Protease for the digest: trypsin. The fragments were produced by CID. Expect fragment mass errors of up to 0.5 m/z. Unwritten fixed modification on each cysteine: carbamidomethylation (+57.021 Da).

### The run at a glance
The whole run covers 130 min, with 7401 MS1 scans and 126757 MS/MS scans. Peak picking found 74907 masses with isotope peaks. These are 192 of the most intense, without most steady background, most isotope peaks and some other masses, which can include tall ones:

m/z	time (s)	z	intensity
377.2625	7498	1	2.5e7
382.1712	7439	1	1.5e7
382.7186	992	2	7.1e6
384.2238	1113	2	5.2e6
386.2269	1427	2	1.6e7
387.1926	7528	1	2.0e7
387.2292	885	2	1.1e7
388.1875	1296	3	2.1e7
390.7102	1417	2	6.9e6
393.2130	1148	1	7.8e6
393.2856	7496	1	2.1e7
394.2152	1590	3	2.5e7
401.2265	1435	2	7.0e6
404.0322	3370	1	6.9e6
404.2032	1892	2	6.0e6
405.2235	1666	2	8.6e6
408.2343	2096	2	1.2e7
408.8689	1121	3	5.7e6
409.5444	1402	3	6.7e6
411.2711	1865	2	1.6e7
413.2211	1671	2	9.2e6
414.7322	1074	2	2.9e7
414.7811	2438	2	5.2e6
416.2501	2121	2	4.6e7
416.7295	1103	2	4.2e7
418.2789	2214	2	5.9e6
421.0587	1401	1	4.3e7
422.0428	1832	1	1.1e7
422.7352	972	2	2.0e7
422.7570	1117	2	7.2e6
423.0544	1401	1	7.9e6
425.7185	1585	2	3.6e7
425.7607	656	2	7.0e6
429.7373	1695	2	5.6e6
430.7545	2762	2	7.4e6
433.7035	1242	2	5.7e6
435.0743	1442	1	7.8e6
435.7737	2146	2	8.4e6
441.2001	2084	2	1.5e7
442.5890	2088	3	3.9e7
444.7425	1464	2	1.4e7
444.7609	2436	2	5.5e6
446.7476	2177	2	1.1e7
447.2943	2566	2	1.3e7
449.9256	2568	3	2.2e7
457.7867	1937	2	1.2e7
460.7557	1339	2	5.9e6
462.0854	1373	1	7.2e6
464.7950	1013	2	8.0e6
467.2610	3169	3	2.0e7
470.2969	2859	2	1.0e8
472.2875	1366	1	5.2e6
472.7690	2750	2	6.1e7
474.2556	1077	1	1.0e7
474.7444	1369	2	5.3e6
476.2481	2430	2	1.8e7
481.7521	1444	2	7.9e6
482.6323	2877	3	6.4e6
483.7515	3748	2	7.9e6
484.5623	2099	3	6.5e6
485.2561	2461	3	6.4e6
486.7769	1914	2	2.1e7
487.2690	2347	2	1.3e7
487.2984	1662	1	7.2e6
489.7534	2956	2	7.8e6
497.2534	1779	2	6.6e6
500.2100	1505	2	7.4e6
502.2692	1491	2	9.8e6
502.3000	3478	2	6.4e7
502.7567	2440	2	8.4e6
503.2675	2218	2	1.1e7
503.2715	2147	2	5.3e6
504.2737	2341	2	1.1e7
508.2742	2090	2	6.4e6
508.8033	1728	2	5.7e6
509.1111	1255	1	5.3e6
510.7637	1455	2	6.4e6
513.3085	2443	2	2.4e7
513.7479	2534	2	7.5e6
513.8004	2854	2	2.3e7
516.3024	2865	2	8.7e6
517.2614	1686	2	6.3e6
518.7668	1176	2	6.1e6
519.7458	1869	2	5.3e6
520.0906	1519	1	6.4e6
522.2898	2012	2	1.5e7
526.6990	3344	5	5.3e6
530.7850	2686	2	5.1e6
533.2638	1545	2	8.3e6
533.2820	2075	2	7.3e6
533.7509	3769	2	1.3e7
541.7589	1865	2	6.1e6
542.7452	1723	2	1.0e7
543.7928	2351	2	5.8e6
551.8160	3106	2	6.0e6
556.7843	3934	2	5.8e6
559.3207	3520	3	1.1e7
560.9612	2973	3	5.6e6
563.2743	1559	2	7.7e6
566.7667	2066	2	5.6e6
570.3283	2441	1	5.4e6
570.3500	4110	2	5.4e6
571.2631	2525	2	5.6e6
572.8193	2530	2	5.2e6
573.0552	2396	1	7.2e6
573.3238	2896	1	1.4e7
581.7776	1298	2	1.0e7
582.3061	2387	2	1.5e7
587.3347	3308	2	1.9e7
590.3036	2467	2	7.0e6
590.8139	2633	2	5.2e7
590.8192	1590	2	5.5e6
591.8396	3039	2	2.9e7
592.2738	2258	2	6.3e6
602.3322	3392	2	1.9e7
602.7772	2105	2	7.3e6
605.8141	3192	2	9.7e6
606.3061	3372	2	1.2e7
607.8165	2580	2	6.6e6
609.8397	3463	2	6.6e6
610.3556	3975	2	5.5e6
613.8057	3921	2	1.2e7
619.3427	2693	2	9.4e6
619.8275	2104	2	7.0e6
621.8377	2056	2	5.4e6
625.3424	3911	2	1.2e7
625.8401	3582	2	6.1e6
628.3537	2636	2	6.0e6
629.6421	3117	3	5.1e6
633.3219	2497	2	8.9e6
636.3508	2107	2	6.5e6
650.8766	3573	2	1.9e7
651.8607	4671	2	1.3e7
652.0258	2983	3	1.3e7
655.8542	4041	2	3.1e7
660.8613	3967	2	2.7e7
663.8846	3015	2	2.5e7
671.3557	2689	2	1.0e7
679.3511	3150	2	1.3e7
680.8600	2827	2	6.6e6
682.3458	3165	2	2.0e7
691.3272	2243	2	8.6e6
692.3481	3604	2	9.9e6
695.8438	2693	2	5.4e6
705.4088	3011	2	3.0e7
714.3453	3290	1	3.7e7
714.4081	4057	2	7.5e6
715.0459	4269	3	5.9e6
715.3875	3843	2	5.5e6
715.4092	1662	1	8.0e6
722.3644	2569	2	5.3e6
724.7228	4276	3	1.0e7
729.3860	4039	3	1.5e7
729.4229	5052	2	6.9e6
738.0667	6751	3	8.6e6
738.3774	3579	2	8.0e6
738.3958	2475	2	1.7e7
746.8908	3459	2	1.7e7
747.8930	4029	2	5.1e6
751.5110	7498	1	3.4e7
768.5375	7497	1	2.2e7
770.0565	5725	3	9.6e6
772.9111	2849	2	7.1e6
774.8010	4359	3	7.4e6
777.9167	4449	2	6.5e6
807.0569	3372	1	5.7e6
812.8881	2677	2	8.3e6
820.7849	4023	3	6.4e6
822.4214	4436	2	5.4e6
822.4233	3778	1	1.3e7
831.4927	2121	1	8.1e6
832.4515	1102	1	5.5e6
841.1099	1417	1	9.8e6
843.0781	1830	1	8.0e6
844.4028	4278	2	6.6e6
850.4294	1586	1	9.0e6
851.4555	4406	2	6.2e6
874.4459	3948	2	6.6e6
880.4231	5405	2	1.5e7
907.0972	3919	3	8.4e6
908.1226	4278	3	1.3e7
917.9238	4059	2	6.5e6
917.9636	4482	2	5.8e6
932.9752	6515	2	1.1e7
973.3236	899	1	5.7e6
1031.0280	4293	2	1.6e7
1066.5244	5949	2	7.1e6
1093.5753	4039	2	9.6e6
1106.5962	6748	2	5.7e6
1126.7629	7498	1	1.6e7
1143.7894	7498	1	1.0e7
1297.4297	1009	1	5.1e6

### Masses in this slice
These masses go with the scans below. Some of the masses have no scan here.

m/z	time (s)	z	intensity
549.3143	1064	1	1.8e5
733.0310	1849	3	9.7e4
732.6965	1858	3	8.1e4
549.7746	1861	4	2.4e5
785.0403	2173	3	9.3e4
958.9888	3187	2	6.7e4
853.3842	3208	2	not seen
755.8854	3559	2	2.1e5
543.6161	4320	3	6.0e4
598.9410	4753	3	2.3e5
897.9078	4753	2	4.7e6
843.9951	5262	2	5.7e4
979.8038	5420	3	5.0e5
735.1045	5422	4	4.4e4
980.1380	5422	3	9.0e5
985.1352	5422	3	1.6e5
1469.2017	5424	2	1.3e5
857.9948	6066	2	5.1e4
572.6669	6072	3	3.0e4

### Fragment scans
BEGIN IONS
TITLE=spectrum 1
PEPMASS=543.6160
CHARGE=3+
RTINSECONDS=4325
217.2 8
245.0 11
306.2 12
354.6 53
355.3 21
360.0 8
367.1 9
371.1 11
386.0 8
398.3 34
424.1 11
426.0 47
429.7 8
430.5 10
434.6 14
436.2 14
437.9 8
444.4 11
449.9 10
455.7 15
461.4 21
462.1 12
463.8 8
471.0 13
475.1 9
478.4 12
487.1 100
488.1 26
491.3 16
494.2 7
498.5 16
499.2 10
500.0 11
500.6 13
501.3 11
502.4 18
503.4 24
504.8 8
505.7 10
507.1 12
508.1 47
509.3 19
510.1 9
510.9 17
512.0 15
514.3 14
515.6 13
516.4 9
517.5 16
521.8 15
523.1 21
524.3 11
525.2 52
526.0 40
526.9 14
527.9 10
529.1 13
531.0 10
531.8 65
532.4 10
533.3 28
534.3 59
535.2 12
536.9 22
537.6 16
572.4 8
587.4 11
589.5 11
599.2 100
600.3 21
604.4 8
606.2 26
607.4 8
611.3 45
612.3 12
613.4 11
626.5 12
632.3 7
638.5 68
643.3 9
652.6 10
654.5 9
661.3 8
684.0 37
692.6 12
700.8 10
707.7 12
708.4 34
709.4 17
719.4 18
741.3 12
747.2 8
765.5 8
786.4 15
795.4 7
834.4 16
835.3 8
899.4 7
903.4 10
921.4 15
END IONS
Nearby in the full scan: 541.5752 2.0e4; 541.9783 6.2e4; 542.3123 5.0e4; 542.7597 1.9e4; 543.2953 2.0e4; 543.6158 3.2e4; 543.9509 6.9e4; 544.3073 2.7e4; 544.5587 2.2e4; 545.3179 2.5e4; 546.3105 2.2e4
Annotation:
mz,ion
217.2,a2
245.0,b2
354.6,y6++
360.0,b3
398.3,y7++
455.7,y8++
461.4,b8++
507.1,b4
514.3,y4
606.2,b5
607.4,b5 iso1
611.3,y5
612.3,y5 iso1
708.4,y6
709.4,y6 iso1
719.4,b6
795.4,y7
834.4,b7
835.3,b7 iso1
921.4,b8
Peptide: LMDFVIDSPPPELR
Certainty: very high

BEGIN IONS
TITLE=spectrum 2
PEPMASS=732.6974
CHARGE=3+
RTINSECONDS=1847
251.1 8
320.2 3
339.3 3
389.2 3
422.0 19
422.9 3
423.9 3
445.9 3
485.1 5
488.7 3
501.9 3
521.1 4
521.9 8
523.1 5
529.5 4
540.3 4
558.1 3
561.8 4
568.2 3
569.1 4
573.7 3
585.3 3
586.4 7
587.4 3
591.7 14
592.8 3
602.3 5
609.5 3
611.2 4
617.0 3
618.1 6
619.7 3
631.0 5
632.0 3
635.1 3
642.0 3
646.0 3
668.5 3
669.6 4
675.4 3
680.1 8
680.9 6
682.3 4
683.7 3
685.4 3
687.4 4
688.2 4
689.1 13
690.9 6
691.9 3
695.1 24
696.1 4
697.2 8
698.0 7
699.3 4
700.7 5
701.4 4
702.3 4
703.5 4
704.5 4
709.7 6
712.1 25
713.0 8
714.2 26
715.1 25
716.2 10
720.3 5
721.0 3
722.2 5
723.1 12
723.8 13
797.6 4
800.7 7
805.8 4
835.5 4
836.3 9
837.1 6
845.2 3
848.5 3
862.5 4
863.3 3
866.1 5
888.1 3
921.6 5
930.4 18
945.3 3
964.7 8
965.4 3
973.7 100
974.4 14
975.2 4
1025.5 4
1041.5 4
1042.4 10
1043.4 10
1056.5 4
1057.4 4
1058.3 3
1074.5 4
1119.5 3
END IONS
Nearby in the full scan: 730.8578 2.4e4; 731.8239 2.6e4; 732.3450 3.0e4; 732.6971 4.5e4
Annotation:
mz,ion
251.1,b2
586.4,y5
587.4,y5 iso1
695.1,y18+++
701.4,y6
836.3,b7
837.1,b7 iso1
930.4,y16++
973.7,y17++
1042.4,y18++
1074.5,y9
Peptide: IHSQIQEASQEEDDTPLKK
Certainty: very high

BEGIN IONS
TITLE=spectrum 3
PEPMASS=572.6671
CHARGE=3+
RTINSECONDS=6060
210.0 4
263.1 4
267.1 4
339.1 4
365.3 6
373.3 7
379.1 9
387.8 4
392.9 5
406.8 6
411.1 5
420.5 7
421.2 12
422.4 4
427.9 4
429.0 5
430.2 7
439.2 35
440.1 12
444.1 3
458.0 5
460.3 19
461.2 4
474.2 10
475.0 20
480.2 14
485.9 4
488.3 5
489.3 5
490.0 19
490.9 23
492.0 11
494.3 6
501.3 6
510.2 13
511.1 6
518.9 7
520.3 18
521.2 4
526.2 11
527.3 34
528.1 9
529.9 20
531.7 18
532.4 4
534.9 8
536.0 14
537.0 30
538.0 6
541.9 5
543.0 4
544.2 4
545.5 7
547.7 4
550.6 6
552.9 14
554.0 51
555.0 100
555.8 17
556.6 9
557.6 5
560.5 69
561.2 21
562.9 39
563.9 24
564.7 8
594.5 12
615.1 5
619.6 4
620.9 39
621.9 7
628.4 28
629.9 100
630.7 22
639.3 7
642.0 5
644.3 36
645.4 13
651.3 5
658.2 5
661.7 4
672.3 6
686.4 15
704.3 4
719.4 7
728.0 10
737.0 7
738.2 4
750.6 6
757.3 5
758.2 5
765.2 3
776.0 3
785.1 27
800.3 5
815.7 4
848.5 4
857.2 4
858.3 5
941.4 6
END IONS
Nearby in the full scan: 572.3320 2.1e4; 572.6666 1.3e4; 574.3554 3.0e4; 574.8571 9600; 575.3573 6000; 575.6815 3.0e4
Annotation:
mz,ion
373.3,y3
439.2,b4-H2O
440.1,b4-H2O iso1
460.3,y4
461.2,y4 iso1
480.2,b9++
510.2,b5-H2O
527.3,b10-H2O++
529.9,y10++
562.9,b11-H2O++
594.5,y11++
628.4,b12++
629.9,y12++
644.3,y6
645.4,y6 iso1
686.4,y13++
Peptide: ELTIAEAETIALSILK at M+1
Certainty: very high

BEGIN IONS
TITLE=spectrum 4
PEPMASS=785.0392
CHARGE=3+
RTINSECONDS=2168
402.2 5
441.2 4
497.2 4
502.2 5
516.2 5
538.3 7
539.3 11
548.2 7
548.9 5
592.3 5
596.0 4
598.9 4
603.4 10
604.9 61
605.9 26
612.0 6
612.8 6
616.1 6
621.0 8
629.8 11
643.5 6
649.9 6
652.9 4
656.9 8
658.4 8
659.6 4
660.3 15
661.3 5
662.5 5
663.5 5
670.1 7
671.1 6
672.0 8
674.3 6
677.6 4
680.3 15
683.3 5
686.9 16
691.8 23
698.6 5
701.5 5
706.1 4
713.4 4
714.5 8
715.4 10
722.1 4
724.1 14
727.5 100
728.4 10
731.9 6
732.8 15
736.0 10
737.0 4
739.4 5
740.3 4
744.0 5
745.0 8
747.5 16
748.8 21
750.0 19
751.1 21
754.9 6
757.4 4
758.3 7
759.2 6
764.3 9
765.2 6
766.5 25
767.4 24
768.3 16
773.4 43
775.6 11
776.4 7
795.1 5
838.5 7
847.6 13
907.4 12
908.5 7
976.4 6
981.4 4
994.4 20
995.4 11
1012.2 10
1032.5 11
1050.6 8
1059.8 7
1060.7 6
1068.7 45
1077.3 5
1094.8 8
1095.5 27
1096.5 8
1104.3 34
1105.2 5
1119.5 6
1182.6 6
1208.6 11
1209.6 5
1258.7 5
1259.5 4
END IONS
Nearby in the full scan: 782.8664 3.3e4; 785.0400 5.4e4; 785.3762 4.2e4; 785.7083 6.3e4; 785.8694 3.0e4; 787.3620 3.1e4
Annotation:
mz,ion
402.2,y4
538.3,b5
539.3,b11-H2O++ or y11-H2O++
603.4,y6
629.8,y12++ or b12++
658.4,y13++
660.3,y7
661.3,y7 iso1
680.3,b13++
686.9,y14++
724.1,b14++
747.5,y8
751.1,y15++
766.5,b7
847.6,b16++
907.4,y9
994.4,y10
995.4,y10 iso1
1012.2,b20++
1068.7,b21++
1095.5,y11 or b11
1104.3,b22++
Peptide: VHTVTEVSQGGYTSCSGSNALAK
Certainty: very high

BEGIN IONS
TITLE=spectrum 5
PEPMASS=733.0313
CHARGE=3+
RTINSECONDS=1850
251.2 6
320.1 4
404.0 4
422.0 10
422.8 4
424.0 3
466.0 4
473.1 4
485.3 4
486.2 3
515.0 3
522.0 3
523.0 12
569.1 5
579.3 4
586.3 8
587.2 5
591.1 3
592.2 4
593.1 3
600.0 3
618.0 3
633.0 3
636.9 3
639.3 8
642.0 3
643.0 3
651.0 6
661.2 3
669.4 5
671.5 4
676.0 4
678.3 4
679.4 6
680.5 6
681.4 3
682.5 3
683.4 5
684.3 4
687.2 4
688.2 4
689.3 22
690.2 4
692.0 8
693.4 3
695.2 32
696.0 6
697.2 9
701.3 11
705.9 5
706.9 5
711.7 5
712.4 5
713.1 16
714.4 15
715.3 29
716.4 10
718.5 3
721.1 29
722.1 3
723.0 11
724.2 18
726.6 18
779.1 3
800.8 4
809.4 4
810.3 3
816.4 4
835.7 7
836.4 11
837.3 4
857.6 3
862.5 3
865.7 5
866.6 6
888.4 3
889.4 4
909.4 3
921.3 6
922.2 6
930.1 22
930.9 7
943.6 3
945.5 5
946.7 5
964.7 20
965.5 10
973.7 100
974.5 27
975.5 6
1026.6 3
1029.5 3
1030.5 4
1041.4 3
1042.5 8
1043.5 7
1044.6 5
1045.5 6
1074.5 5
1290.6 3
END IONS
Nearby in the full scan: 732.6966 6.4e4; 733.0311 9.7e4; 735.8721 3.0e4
Annotation:
mz,ion
251.2,b2
466.0,b4
485.3,y4
579.3,b5
586.3,y5
689.3,b6-H2O or y18-H2O+++
695.2,y18+++
701.3,y6
726.6,parent-H2O+++
816.4,y7
836.4,b7
837.3,b7 iso1
930.1,y16++
945.5,y8
964.7,y17-H2O++ or y17-NH3++
973.7,y17++
1074.5,y9
Peptide: IHSQIQEASQEEDDTPLKK at M+1
Certainty: very high

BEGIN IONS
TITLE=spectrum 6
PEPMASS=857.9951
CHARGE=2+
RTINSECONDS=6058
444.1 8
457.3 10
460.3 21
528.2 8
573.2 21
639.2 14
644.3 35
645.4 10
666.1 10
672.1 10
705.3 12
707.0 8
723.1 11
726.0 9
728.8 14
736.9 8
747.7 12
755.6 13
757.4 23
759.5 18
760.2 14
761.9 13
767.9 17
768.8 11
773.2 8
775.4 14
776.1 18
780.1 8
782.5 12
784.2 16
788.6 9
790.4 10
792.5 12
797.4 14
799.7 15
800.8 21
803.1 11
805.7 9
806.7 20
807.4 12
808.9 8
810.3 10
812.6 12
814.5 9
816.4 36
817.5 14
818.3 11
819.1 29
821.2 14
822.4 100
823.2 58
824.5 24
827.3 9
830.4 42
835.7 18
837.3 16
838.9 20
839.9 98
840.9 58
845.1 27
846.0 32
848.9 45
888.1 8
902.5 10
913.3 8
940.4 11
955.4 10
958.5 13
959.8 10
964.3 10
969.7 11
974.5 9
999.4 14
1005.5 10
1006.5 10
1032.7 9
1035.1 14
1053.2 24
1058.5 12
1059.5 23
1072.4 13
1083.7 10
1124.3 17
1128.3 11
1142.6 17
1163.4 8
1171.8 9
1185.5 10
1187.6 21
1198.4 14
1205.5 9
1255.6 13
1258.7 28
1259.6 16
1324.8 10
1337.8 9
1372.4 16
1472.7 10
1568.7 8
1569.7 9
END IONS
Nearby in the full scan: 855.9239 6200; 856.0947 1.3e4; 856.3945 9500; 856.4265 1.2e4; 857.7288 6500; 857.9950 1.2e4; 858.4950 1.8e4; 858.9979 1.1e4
Annotation:
mz,ion
457.3,b4
460.3,y4
528.2,b5
573.2,y5
639.2,b6-H2O
644.3,y6
645.4,y6 iso1
736.9,y14++
757.4,y7
848.9,parent-H2O++
940.4,b9-H2O
958.5,b9
1058.5,y10
1142.6,b11
1187.6,y11
1255.6,b12
1258.7,y12
1259.6,y12 iso1
1472.7,y14
1568.7,b15
1569.7,b15 iso1
Peptide: ELTIAEAETIALSILK
Certainty: very high

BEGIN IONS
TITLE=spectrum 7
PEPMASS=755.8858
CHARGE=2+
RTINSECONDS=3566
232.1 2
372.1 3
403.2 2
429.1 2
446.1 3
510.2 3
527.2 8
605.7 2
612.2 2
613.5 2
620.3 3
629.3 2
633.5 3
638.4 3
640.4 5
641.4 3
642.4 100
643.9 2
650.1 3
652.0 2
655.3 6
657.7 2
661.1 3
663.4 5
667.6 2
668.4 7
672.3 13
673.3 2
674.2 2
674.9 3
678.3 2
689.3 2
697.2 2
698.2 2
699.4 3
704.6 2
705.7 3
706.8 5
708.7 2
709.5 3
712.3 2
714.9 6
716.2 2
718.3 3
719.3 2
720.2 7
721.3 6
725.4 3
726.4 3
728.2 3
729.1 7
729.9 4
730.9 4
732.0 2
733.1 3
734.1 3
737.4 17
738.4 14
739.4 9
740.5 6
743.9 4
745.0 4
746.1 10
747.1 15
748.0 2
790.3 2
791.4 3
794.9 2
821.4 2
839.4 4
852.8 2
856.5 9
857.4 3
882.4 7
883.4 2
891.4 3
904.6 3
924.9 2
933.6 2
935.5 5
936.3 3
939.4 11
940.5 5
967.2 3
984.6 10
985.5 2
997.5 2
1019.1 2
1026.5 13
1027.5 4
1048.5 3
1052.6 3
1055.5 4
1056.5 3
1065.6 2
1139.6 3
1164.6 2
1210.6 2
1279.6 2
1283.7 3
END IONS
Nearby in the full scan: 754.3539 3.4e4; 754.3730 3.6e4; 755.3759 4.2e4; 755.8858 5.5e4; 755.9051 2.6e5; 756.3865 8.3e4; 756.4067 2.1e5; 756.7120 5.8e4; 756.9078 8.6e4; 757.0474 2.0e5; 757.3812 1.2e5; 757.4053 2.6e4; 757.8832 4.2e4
Annotation:
mz,ion
372.1,b3
612.2,b6-NH3
629.3,b6
655.3,y6-NH3
672.3,y6
673.3,y6 iso1
747.1,parent-H2O++
821.4,b8-H2O
839.4,b8
882.4,y8
883.4,y8 iso1
939.4,y9
940.5,y9 iso1
1026.5,y10
1027.5,y10 iso1
1139.6,y11
1210.6,y12
Peptide: WNALSGPIPDDVAR
Certainty: high

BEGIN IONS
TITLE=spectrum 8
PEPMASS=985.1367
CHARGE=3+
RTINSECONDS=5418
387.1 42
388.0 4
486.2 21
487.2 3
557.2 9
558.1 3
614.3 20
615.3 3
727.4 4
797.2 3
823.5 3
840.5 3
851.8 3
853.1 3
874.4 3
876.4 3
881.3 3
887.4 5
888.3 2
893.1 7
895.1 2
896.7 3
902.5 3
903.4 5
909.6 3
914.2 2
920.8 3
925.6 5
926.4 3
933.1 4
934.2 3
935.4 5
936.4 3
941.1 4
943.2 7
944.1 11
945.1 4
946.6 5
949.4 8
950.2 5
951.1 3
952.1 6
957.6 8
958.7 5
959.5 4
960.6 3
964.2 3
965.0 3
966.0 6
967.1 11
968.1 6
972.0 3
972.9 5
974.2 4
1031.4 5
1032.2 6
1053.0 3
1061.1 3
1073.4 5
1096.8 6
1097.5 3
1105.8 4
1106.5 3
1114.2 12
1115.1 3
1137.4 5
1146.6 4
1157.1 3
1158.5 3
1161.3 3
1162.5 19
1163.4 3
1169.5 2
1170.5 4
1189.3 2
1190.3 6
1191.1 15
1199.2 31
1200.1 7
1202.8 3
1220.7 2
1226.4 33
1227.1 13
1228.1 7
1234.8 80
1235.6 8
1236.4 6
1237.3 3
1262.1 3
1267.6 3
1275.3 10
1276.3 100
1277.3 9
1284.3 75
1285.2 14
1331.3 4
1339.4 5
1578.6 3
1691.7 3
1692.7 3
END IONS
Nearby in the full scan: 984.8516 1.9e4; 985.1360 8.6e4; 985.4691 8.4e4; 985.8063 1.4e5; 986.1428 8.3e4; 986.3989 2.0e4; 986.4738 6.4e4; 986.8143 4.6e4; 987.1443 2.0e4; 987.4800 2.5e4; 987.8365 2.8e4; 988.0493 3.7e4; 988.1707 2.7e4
Annotation:
mz,ion
387.1,y3
388.0,y3 iso1
486.2,y4
487.2,y4 iso1
557.2,y5
614.3,y6
615.3,y6 iso1
727.4,y7
823.5,b7
874.4,y8
941.1,y17++
1073.4,b9
1114.2,b19++
1199.2,b21++
1234.8,b22++
1275.3,b23-H2O++
1284.3,b23++
1578.6,b13
1691.7,b14
1692.7,b14 iso1
Peptide: YIPSNTFSYYDQVLDTTAM[Oxidation]LGAVPDR
Certainty: high

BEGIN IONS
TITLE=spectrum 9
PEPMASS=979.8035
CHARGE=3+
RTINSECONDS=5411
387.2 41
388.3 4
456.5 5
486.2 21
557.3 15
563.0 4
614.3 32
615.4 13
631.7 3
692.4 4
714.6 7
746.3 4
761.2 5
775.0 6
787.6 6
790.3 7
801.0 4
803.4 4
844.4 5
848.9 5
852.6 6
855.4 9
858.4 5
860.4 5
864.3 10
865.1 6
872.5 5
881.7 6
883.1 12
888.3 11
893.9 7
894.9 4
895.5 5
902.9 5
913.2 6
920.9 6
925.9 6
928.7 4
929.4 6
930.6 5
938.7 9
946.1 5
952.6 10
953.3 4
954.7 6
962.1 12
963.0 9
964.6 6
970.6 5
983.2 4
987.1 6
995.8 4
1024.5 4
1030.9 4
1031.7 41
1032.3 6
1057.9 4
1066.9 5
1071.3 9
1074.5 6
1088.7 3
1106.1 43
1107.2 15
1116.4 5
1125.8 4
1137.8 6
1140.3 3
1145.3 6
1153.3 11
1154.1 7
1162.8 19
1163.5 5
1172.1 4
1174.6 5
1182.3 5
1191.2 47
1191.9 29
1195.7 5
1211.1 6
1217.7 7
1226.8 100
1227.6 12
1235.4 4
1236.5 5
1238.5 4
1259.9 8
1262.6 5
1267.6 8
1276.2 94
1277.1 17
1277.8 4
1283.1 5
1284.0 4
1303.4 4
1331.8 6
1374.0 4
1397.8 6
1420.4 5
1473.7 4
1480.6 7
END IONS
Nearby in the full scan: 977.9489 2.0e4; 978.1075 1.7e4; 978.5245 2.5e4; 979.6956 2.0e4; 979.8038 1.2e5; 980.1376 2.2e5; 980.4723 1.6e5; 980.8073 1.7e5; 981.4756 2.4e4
Compared with scan 8, the neutral mass is about 16.00 Da lighter. The peaks in common include that scan's y3, y4, y5 and y6. Moved by the same mass, divided by the ion's charge: scan 8's b19++ to 1106.1, b21++ to 1191.2, b22++ to 1226.8, b23++ to 1276.2, y8 to 858.4.
Annotation:
mz,ion
387.2,y3
388.3,y3 iso1
486.2,y4
557.3,y5
614.3,y6
615.4,y6 iso1
858.4,y8
929.4,y9
1031.7,b18-H2O++
1106.1,b19++
1162.8,b20++
1191.2,b21++
1226.8,b22++
1236.5,b10
1276.2,b23++
Peptide: YIPSNTFSYYDQVLDTTAMLGAVPDR
Certainty: high

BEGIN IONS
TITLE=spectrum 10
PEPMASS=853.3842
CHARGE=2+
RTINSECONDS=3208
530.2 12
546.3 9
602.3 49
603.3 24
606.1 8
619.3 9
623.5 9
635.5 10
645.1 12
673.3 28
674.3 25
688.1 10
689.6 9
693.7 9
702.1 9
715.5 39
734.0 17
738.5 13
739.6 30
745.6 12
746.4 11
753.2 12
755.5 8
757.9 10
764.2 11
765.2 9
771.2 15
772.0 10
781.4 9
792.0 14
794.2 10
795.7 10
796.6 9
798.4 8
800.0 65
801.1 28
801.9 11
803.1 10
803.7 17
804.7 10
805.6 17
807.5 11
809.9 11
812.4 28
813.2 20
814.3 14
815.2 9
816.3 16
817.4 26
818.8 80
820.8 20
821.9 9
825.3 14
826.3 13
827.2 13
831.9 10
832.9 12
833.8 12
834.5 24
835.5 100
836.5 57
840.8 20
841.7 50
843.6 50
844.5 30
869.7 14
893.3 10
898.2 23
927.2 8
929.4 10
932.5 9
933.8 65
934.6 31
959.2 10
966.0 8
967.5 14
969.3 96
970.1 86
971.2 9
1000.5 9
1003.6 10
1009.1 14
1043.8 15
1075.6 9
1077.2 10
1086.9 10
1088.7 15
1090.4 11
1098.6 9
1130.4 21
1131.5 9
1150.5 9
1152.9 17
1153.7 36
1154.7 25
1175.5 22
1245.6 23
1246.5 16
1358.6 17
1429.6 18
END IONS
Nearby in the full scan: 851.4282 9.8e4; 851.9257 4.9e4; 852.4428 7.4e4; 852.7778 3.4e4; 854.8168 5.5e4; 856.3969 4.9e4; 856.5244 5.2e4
Annotation:
mz,ion
715.5,y12++
967.5,y8
1130.4,y9
1131.5,y9 iso1
1245.6,y10
1246.5,y10 iso1
1358.6,y11
1429.6,y12
Peptide: YIALDYDQEMETSK
Certainty: low

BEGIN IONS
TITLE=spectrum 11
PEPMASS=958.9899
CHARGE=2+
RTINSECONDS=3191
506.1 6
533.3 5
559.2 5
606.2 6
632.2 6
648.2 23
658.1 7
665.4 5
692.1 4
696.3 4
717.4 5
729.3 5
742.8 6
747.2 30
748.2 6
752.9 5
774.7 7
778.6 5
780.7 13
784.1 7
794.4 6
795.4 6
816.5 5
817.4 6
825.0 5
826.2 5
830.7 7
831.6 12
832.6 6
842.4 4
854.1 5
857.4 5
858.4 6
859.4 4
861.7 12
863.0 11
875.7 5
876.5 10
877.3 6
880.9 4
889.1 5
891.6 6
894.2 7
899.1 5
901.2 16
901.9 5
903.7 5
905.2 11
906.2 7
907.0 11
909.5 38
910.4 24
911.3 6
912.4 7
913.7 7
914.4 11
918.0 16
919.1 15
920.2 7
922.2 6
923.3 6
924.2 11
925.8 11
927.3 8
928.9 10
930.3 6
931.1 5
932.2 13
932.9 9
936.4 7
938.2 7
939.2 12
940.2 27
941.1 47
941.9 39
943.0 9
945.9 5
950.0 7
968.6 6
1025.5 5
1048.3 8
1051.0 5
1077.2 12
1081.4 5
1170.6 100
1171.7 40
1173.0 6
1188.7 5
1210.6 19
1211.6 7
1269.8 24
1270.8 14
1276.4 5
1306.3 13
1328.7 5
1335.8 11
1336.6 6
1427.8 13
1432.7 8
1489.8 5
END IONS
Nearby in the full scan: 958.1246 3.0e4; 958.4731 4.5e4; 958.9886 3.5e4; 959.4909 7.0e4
Annotation:
mz,ion
648.2,b7
717.4,y7
729.3,b8-H2O
747.2,b8
748.2,b8 iso1
1170.6,y11
1171.7,y11 iso1
1269.8,y12
1270.8,y12 iso1
1328.7,b13
1427.8,b14
1432.7,y13
1489.8,y14
Peptide: AAVDAGYVPNELQVGQTGK
Certainty: very high

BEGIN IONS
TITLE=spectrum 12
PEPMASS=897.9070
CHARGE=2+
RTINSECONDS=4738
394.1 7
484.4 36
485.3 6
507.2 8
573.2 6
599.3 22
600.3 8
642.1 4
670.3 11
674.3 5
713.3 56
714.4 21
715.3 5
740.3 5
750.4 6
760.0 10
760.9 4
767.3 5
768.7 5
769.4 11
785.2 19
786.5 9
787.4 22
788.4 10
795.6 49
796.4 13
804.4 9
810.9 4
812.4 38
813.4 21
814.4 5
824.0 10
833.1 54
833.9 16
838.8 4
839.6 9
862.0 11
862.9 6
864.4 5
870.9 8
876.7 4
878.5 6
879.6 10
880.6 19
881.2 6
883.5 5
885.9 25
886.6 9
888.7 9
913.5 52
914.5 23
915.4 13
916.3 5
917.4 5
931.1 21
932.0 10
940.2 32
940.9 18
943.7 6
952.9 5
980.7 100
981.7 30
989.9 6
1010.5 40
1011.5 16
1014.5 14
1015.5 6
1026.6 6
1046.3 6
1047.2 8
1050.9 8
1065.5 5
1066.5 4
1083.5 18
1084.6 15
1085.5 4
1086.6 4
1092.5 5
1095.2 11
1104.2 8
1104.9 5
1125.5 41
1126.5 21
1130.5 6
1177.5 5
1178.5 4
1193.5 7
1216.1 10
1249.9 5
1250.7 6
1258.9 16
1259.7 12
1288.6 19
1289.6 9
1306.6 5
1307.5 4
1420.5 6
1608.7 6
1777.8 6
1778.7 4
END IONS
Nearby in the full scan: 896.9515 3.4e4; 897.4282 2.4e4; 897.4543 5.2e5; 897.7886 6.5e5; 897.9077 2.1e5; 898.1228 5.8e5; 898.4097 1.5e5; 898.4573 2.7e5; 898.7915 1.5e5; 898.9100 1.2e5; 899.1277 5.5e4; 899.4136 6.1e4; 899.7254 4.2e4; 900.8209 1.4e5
Annotation:
mz,ion
394.1,b3
507.2,b4
670.3,b5
750.4,y6
767.3,b6-H2O
785.2,b6
864.4,b7-H2O
888.7,parent-H2O++
913.5,y7
914.5,y7 iso1
1010.5,y8
1011.5,y8 iso1
1125.5,y9
1126.5,y9 iso1
1288.6,y10
1289.6,y10 iso1
1307.5,b10
1420.5,b11
Peptide: YDDLYDPYFDLDIK
Certainty: high

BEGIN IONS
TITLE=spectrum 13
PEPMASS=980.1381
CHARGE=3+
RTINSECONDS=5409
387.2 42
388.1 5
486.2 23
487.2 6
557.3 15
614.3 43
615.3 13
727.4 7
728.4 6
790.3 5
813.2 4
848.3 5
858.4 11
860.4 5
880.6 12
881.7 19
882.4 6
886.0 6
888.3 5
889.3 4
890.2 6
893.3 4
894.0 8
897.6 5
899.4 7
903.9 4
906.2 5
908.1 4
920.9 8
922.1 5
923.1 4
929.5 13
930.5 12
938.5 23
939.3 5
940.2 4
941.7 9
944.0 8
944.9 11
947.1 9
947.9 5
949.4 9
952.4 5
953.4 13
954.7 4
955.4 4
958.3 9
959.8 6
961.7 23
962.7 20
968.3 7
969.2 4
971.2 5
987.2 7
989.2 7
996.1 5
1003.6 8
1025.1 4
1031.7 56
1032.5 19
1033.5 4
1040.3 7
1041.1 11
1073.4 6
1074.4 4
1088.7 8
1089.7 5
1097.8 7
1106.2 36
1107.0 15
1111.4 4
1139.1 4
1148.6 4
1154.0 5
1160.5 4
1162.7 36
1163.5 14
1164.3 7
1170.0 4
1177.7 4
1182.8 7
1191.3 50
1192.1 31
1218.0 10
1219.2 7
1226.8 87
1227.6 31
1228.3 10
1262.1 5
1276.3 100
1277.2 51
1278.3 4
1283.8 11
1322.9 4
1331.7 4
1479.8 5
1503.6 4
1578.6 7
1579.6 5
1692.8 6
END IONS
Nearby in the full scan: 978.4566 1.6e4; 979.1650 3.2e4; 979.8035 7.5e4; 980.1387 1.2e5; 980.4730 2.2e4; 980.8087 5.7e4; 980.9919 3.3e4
Annotation:
mz,ion
387.2,y3
388.1,y3 iso1
486.2,y4
487.2,y4 iso1
557.3,y5
614.3,y6
615.3,y6 iso1
727.4,y7
858.4,y8
882.4,a8
903.9,b15++
929.5,y9
1031.7,b18-H2O++
1073.4,b9
1074.4,b9 iso1
1106.2,b19++
1162.7,b20++
1191.3,b21++
1218.0,b22-H2O++ or b22-NH3++
1226.8,b22++
1276.3,b23++
1578.6,b13
1579.6,b13 iso1
Peptide: YIPSNTFSYYDQVLDTTAMLGAVPDR at M+1
Certainty: high

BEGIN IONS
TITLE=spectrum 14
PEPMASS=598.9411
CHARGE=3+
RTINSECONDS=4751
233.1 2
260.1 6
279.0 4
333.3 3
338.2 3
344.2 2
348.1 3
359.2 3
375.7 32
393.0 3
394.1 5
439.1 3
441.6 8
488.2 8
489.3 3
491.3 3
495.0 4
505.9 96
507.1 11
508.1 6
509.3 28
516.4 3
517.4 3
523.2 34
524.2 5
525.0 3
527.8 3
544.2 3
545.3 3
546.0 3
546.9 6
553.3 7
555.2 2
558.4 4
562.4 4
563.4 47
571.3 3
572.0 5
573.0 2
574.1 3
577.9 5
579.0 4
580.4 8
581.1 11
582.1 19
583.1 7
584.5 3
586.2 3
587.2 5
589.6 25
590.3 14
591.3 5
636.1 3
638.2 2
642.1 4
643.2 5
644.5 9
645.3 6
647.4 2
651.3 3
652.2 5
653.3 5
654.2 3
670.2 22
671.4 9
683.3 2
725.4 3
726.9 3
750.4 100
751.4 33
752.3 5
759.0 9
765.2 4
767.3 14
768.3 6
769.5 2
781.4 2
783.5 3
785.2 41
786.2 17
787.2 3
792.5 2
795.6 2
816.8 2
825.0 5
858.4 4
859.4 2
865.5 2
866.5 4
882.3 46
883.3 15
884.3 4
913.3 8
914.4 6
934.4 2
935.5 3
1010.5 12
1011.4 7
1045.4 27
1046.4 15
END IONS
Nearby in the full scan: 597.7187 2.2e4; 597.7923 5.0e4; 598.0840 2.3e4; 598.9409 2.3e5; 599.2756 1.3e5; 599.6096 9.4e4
The same neutral mass as scan 12, in a different charge state and at about the same time. Recurring here: that scan's b3, b5, b6, y6, y7 and y8.
Annotation:
mz,ion
260.1,y2
279.0,b2
375.7,y6++
394.1,b3
488.2,y4
489.3,y4 iso1
505.9,y8++
523.2,b8++
563.4,y9++
652.2,b5-H2O
670.2,b5
671.4,b5 iso1
750.4,y6
751.4,y6 iso1
759.0,y12++
767.3,b6-H2O
785.2,b6
786.2,b6 iso1
882.3,b7
883.3,b7 iso1
913.3,y7
914.4,y7 iso1
1010.5,y8
1011.4,y8 iso1
1045.4,b8
1046.4,b8 iso1
Peptide: YDDLYDPYFDLDIK
Certainty: very high

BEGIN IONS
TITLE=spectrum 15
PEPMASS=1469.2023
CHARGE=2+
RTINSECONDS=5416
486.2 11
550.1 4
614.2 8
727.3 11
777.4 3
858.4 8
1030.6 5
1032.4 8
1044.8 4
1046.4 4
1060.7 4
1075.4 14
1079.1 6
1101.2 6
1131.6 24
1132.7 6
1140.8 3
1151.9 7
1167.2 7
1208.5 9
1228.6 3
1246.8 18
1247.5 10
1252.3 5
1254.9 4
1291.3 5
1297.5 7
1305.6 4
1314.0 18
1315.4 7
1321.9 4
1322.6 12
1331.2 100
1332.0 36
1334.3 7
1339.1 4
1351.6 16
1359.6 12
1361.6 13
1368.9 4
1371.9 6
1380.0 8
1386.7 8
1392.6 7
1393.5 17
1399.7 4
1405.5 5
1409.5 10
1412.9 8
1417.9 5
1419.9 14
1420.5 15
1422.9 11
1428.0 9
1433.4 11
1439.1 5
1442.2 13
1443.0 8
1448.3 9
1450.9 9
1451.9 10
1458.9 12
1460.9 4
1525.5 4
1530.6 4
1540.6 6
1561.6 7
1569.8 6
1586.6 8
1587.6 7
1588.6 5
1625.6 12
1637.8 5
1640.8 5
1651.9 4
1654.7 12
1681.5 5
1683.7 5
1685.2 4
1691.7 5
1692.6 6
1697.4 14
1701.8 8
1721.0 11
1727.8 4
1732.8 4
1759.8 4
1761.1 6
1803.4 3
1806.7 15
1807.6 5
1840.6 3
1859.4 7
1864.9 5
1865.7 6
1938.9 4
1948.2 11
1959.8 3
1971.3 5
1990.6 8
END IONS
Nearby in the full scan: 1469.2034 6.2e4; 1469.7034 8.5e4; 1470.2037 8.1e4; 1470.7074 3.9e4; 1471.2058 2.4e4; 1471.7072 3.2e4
Same neutral mass as scan 9, at another charge and at about the same time. The peaks in common include that scan's y4, y6 and y8.
Annotation:
mz,ion
486.2,y4
614.2,y6
727.3,y7
858.4,y8
1030.6,y10
1131.6,y11
1132.7,y11 iso1
1208.5,a10
1228.6,y12-H2O
1246.8,y12
1331.2,y24++
1351.6,b11
1359.6,y13
1458.9,y14
1561.6,b13-NH3
1569.8,y15-NH3
1683.7,y16-H2O
1691.7,b14
1692.6,b14 iso1
1701.8,y16
1806.7,b15
1807.6,b15 iso1
1864.9,y17
1865.7,y17 iso1
Peptide: YIPSNTFSYYDQVLDTTAMLGAVPDR
Certainty: very high

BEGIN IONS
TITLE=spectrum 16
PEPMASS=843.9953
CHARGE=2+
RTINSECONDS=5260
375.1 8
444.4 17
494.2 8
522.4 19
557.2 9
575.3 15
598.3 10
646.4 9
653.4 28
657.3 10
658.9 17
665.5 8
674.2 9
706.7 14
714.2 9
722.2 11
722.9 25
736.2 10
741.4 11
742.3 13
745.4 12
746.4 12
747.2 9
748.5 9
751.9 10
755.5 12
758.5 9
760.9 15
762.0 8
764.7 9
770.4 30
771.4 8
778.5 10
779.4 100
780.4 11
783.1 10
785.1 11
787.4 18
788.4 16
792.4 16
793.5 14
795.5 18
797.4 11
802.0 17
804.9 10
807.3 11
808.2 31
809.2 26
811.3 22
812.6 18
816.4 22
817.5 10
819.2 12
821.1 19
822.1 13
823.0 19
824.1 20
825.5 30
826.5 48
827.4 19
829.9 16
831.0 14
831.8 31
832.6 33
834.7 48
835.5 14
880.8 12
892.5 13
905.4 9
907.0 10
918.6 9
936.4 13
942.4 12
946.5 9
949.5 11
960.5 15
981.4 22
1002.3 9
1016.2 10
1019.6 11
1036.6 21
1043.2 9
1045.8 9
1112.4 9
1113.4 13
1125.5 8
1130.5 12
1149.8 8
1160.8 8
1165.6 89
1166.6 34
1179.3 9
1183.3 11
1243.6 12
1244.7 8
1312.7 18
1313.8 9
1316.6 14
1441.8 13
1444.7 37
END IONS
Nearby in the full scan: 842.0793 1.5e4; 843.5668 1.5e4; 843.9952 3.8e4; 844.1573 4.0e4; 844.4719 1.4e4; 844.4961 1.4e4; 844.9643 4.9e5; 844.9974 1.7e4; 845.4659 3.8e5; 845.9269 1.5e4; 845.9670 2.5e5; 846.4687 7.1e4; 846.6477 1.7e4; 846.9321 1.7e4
Annotation:
mz,ion
375.1,b4
444.4,y4
494.2,a5
522.4,b5
557.2,y5
741.4,y7
770.4,y15++
834.7,parent-H2O++
946.5,b9
1130.5,b11
1165.6,y11
1166.6,y11 iso1
1243.6,b12
1244.7,b12 iso1
1312.7,y12
1313.8,y12 iso1
Peptide: FVGAFPEVVLALPSLK
Certainty: high

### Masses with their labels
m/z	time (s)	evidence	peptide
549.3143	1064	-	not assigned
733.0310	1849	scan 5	IHSQIQEASQEEDDTPLKK at M+1
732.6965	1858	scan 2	IHSQIQEASQEEDDTPLKK
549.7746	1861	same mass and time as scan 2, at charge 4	IHSQIQEASQEEDDTPLKK
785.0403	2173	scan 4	VHTVTEVSQGGYTSCSGSNALAK
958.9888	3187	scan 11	AAVDAGYVPNELQVGQTGK
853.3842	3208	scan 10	YIALDYDQEMETSK (only a guess)
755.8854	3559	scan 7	WNALSGPIPDDVAR
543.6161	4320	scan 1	LMDFVIDSPPPELR
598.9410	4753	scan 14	YDDLYDPYFDLDIK
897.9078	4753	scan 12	YDDLYDPYFDLDIK
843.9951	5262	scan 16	FVGAFPEVVLALPSLK
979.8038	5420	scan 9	YIPSNTFSYYDQVLDTTAMLGAVPDR
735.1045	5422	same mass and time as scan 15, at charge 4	YIPSNTFSYYDQVLDTTAMLGAVPDR
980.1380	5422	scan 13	YIPSNTFSYYDQVLDTTAMLGAVPDR at M+1
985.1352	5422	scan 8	YIPSNTFSYYDQVLDTTAM[Oxidation]LGAVPDR
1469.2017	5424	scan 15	YIPSNTFSYYDQVLDTTAMLGAVPDR
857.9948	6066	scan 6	ELTIAEAETIALSILK
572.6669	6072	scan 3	ELTIAEAETIALSILK at M+1